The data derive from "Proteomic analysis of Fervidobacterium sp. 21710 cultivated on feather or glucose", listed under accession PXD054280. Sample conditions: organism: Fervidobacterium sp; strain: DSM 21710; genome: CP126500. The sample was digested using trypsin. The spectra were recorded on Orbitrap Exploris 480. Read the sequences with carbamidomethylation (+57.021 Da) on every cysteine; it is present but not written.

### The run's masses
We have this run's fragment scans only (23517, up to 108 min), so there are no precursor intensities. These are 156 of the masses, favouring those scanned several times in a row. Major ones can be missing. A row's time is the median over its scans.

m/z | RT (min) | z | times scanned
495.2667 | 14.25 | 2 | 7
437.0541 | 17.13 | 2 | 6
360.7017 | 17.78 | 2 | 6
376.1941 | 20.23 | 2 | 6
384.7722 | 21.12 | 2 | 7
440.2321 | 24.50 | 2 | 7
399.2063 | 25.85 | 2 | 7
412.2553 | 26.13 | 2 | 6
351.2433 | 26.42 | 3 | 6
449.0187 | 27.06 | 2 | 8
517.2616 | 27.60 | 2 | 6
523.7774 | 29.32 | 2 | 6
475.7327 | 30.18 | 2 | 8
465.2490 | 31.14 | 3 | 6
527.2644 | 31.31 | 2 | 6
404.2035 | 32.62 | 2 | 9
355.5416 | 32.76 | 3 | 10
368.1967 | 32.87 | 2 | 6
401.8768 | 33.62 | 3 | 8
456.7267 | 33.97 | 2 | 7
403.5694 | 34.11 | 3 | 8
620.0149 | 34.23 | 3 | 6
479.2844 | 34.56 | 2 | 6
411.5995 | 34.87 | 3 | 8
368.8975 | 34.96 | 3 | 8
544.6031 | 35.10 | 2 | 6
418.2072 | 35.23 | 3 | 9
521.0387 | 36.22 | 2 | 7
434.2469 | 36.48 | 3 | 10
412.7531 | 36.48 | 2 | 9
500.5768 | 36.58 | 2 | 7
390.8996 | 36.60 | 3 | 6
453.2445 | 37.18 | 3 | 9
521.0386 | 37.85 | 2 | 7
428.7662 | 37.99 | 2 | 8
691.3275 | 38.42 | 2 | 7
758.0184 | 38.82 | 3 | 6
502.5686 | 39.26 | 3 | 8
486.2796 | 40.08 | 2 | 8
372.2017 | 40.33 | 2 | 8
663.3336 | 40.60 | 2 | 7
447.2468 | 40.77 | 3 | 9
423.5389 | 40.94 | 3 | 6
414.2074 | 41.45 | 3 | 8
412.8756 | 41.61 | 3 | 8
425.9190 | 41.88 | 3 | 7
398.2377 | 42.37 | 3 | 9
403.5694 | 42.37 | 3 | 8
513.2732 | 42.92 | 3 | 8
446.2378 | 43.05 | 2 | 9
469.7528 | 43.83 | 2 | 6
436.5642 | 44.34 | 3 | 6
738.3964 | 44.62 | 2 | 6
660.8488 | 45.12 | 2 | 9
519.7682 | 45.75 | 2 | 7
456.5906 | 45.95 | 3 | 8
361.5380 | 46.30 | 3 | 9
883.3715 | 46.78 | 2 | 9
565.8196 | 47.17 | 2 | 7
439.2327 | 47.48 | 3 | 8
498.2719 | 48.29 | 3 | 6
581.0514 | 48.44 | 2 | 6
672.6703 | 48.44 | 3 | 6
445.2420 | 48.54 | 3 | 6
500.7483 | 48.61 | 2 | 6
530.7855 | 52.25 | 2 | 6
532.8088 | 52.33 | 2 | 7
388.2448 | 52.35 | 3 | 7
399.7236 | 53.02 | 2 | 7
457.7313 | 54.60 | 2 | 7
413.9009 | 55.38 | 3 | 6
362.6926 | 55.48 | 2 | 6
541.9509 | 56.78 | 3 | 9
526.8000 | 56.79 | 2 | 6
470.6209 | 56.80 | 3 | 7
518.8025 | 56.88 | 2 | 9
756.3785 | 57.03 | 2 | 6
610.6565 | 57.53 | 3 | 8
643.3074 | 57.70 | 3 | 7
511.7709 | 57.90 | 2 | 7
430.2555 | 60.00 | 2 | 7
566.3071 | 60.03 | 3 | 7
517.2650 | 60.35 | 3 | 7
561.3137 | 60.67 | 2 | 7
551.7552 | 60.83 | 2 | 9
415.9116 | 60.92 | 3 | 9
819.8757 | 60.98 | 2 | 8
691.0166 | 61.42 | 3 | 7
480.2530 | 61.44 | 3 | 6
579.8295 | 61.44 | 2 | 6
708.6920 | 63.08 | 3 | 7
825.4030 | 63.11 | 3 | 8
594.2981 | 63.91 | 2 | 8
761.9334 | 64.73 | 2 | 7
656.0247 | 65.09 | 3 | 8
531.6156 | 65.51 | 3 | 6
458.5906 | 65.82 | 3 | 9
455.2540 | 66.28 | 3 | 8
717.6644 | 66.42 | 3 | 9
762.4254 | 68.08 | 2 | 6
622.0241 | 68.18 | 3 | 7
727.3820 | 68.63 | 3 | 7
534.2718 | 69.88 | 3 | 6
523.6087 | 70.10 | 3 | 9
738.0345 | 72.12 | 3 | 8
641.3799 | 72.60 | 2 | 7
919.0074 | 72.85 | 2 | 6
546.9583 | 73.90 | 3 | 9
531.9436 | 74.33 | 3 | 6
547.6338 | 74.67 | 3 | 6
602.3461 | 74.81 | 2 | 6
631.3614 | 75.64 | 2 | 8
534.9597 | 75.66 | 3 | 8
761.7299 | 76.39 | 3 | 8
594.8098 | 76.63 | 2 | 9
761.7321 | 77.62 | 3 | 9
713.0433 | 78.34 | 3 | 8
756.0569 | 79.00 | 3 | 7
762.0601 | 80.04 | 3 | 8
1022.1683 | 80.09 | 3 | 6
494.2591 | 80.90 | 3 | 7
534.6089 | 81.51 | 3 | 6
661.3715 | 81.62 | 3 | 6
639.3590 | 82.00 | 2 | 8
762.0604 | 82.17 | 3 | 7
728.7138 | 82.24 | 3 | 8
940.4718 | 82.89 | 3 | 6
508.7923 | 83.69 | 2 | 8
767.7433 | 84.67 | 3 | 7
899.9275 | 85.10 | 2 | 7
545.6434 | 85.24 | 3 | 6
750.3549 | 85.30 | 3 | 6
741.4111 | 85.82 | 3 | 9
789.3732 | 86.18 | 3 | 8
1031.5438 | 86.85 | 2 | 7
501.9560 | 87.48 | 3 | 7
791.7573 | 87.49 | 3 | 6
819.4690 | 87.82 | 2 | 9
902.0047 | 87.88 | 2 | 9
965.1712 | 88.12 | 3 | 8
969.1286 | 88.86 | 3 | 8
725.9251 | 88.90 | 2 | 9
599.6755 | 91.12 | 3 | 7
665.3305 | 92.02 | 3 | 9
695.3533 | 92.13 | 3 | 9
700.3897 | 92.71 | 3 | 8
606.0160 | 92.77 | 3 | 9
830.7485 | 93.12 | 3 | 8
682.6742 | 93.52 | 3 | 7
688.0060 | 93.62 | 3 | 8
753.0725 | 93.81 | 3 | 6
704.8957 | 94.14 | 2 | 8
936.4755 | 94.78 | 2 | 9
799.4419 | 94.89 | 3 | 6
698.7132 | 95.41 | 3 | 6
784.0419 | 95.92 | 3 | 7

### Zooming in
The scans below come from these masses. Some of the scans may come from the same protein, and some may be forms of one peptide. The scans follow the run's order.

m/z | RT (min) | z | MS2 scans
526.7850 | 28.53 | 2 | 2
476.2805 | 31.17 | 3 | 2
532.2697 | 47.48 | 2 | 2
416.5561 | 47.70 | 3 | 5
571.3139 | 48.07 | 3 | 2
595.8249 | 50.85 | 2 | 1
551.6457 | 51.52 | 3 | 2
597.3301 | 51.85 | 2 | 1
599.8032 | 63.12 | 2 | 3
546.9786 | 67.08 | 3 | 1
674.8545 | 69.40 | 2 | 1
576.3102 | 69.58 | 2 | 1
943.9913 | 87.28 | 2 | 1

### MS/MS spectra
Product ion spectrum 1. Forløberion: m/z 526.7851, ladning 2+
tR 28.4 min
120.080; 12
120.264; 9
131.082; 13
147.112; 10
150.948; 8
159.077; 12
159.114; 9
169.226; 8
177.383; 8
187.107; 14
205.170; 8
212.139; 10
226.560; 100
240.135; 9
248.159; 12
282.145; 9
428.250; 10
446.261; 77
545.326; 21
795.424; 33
Peptide candidates:
1. GTVSYVPTTK [0.99]
Peak labels:
ion	m/z
y1	147.112
y2	248.159
y4	446.261
y5	545.326
y7	795.424
b2	159.077
y4-H2O	428.250
b3-H2O	240.135
a2	131.082
int. VS-CO	159.114
int. VS	187.107

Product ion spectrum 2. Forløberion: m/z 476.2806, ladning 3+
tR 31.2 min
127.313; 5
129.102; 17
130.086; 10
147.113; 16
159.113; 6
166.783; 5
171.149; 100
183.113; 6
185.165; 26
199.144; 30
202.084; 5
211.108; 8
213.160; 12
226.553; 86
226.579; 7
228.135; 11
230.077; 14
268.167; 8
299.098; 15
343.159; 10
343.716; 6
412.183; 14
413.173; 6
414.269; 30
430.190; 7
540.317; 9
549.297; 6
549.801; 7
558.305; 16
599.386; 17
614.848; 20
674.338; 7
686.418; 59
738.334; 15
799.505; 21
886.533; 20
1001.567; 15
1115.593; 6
Peptide candidates:
1. VVLNDSISGKPAVK [0.99]
Peak labels:
ion	m/z
y1	147.113
y3^2+	159.113
y4	414.269
y6	599.386
y7	686.418
y7^2+	343.716
y8	799.505
y9	886.533
y10	1001.567
y11	1115.593
y11^2+	558.305
y12^2+	614.848
b2	199.144
y1-H2O	129.102
y1-NH3	130.086
y11-H2O^2+	549.297
a2	171.149
int. VL-CO	185.165
int. ND-CO	202.084
int. VL	213.160
int. LN	228.135
int. ND	230.077
int. PAV	268.167
int. LND	343.159
int. LNDS	430.190
y11-H2O^2+ isotope	549.801

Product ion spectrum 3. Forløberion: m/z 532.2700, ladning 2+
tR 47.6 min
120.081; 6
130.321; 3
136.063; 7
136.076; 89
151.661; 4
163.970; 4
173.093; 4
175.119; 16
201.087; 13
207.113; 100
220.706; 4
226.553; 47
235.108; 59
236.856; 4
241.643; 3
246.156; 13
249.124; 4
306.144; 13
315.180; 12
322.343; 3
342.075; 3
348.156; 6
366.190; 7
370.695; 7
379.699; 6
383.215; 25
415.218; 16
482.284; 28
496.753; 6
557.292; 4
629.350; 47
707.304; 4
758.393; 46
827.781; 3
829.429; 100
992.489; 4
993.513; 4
Peptide candidates:
1. AYAEFVHAR [0.99]
Peak labels:
ion	m/z
y1	175.119
y2	246.156
y3	383.215
y4	482.284
y4^2+	241.643
y5	629.350
y5^2+	315.180
y6	758.393
y6^2+	379.699
y7	829.429
y7^2+	415.218
y8	992.489
y8^2+	496.753
b2	235.108
b3	306.144
y3-NH3	366.190
y6-H2O^2+	370.695
a2	207.113
int. AE-CO	173.093
int. AE	201.087
int. AEF	348.156
imm. F	120.081
imm. Y	136.076

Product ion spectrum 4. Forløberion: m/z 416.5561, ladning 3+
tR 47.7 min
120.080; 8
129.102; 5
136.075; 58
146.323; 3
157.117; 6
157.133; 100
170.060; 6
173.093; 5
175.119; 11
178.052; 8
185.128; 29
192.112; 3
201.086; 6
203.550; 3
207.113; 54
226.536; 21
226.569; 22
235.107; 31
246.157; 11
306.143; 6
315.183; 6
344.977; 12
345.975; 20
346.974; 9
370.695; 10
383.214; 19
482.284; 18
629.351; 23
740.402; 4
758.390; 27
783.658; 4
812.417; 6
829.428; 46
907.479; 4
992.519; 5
Against scan 3, this peptide measures about 184.12 Da heavier. Recurring here: that scan's y1, y2, y3, y4, y5, y5^2+, y6 and y7.
Peptide candidates:
1. AIAYAEFVHAR [0.99]
Peak labels:
ion	m/z
y1	175.119
y2	246.157
y3	383.214
y3^2+	192.112
y4	482.284
y5	629.351
y5^2+	315.183
y6	758.390
y7	829.428
b2	185.128
y6-H2O^2+	370.695
a2	157.133
int. AE-CO	173.093
int. AE	201.086
int. AY-CO	207.113
int. AY	235.107
int. AYA	306.143
imm. F	120.080
imm. Y	136.075

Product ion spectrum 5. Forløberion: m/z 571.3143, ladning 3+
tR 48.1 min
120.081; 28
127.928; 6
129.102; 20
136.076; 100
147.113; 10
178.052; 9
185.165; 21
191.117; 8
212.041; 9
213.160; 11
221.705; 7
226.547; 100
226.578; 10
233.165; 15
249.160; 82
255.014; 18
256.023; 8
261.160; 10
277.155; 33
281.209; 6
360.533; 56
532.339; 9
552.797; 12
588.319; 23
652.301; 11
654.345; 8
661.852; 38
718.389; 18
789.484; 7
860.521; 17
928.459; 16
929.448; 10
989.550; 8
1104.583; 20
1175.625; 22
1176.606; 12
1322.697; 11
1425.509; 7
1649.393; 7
Peptide candidates:
1. YLIFADEAEKSGLKK [0.99]
Peak labels:
ion	m/z
y1	147.113
y5	532.339
y7	789.484
y8	860.521
y9	989.550
y10	1104.583
y10^2+	552.797
y11	1175.625
y11^2+	588.319
y12	1322.697
y12^2+	661.852
y13^2+	718.389
b2	277.155
y1-H2O	129.102
a2	249.160
int. IF-CO	233.165
int. IF	261.160
imm. F	120.081
imm. Y	136.076

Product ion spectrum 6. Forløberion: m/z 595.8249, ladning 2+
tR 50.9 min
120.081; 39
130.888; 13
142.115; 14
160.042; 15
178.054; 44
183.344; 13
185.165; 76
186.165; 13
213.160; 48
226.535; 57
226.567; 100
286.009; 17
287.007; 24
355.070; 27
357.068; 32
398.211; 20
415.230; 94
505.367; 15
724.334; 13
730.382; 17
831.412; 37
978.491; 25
Peptide candidates:
1. VLFTDTVPNGK [0.90]
Peak labels:
ion	m/z
y4	415.230
y7	730.382
y8	831.412
y9	978.491
b2	213.160
a2	185.165
imm. F	120.081

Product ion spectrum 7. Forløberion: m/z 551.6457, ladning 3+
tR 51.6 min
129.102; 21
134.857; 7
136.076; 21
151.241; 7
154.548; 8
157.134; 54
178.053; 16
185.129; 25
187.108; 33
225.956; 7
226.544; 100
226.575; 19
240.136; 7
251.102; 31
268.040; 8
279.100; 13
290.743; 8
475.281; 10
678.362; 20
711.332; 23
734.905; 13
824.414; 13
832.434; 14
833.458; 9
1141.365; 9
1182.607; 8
Peptide candidates:
1. ALLTATHLLDEAKEK [0.90]
Peak labels:
ion	m/z
y7	832.434
y12^2+	678.362
y13^2+	734.905
b2	185.129
y1-H2O	129.102
a2	157.134

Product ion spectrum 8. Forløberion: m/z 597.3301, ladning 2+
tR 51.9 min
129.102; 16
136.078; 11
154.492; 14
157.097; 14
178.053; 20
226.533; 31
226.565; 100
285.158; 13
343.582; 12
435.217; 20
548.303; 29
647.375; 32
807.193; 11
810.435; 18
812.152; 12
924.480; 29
Peptide candidates:
1. VGINYVLSNSK [0.99]
Peak labels:
ion	m/z
y4	435.217
y5	548.303
y6	647.375
y7	810.435
y8	924.480
b2	157.097
a2	129.102
int. GIN	285.158
imm. Y	136.078

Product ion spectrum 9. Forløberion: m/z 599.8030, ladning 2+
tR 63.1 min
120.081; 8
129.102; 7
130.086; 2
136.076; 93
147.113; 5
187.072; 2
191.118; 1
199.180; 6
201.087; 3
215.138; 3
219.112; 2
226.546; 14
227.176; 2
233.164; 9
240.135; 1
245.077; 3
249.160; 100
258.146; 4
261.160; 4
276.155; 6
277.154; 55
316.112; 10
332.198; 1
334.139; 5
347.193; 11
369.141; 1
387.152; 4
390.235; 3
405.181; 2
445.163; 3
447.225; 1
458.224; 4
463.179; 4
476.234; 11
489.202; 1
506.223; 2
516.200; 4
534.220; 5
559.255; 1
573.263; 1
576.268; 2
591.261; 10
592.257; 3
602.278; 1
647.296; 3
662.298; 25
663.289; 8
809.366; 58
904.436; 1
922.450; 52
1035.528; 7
Against scan 5, the neutral mass is about 513.33 Da lighter. Recurring here: scan 5's b2 and y1. Moved by the same mass: scan 5's y7 to 276.155 (y2 here), y8 to 347.193 (y3 here), y10 to 591.261 (y5 here), y11 to 662.298 (y6 here), y12 to 809.366 (y7 here).
Peptide candidates:
1. YLIFADEAEK [0.99]
Peak labels:
ion	m/z
y1	147.113
y2	276.155
y3	347.193
y4	476.234
y5	591.261
y6	662.298
y7	809.366
y8	922.450
y9	1035.528
b2	277.154
b3	390.235
y1-H2O	129.102
y1-NH3	130.086
y2-H2O	258.146
y4-H2O	458.224
y8-H2O	904.436
a2	249.160
int. AD	187.072
int. FA-CO	191.118
int. LI-CO	199.180
int. EA	201.087
int. FA	219.112
int. LI	227.176
int. IF-CO	233.164
int. DE	245.077
int. IF	261.160
int. ADE	316.112
int. IFA	332.198
int. FAD	334.139
int. ADEA	387.152
int. IFAD	447.225
int. FADE	463.179
imm. F	120.081
imm. Y	136.076

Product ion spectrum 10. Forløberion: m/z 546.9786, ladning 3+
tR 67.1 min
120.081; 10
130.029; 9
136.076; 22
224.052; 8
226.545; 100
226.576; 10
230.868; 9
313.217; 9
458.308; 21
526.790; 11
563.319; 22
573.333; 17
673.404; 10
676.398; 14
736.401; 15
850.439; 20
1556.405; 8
Peptide candidates:
1. KAISYIINYDAVIR [0.90]
Peak labels:
ion	m/z
y4	458.308
y5	573.333
y6	736.401
y7	850.439
b5	563.319
b6	676.398
imm. Y	136.076

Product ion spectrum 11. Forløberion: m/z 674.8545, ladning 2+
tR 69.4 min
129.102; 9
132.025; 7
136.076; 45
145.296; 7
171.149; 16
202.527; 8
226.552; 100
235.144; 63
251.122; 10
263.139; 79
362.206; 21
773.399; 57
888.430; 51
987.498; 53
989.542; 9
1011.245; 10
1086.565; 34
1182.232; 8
Peptide candidates:
1. VYVVDGAGNLWR [0.90]
Peak labels:
ion	m/z
y7	773.399
y8	888.430
y9	987.498
y10	1086.565
b2	263.139
b3	362.206
a2	235.144
imm. Y	136.076

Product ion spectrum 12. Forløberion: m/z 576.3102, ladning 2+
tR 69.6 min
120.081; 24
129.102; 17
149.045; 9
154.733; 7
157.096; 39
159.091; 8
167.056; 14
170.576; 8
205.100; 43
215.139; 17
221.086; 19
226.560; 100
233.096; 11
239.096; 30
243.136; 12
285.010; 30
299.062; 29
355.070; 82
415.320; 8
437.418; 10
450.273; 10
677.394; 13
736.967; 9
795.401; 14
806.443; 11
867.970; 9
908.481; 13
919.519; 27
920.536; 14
Peptide candidates:
1. TMLENIGFVK [0.90]
Peak labels:
ion	m/z
y4	450.273
y6	677.394
y7	806.443
y8	919.519
b2	233.096
y1-H2O	129.102
a2	205.100
imm. F	120.081

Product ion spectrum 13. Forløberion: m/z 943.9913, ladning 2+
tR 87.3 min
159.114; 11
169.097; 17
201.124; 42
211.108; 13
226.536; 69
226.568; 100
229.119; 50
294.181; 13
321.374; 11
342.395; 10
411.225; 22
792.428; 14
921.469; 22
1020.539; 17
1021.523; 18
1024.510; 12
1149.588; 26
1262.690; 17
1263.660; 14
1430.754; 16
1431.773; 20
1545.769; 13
Peptide candidates:
1. EVIDPAIEVEGDNVIFK [0.99]
Peak labels:
ion	m/z
y2	294.181
y7	792.428
y8	921.469
y9	1020.539
y10	1149.588
y13	1430.754
y14	1545.769
b2	229.119
b2-H2O	211.108
a2	201.124
int. PA	169.097
int. PAIE	411.225

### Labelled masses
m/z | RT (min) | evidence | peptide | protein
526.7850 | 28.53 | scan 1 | GTVSYVPTTK | Pyrrolo-quinoline quinone repeat domain-containing protein (A0A172T1Z3)
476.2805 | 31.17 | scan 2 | VVLNDSISGKPAVK | Pyrrolo-quinoline quinone repeat domain-containing protein (A0A172T1Z3)
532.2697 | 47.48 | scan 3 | AYAEFVHAR | Rubrerythrin (A0A172T2N9)
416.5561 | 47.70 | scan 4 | AIAYAEFVHAR | Rubrerythrin (A0A172T2N9)
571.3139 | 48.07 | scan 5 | YLIFADEAEKSGLKK | Rubrerythrin (A0A172T2N9)
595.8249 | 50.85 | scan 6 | VLFTDTVPNGK | Pyrrolo-quinoline quinone repeat domain-containing protein (A0A172T1Z3)
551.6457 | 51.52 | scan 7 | ALLTATHLLDEAKEK | Dihydrolipoyl dehydrogenase (A0A172T251)
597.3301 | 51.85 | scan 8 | VGINYVLSNSK | Pyrrolo-quinoline quinone repeat domain-containing protein (A0A172T1Z3)
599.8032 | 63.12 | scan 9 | YLIFADEAEK | Rubrerythrin (A0A172T2N9)
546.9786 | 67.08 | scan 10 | KAISYIINYDAVIR | ABC transporter substrate-binding protein (A0A7V4KDG8)
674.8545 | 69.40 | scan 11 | VYVVDGAGNLWR | Pyrrolo-quinoline quinone repeat domain-containing protein (A0A172T1Z3)
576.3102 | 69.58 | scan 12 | TMLENIGFVK | Dihydrolipoyl dehydrogenase (A0A172T251)
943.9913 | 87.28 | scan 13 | EVIDPAIEVEGDNVIFK | ABC transporter substrate-binding protein (A0A7V4KDG8)

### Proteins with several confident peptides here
- Scans 1, 2, 6, 8 and 11: 5 peptides of Pyrrolo-quinoline quinone repeat domain-containing protein (ENT72_06725, A0A172T1Z3, Fervidobacterium pennivorans). These scans cover residues 79-89, 318-341, 454-465 and 558-568 of its 612 residues.
- Scans 3, 4, 5 and 9: 4 peptides of Rubrerythrin (ENT72_08765, A0A172T2N9, Fervidobacterium pennivorans). These scans cover residues 23-37 and 44-54 of its 167 residues.
- Scans 7 and 12: 2 peptides of Dihydrolipoyl dehydrogenase (JM64_02830, A0A172T251, Fervidobacterium pennivorans). These scans cover residues 50-64 and 378-387 of its 455 residues.
- Scans 10 and 13: 2 peptides of ABC transporter substrate-binding protein (ENT78_06520, A0A7V4KDG8, Fervidobacterium pennivorans). These scans cover residues 110-126 and 307-320 of its 547 residues.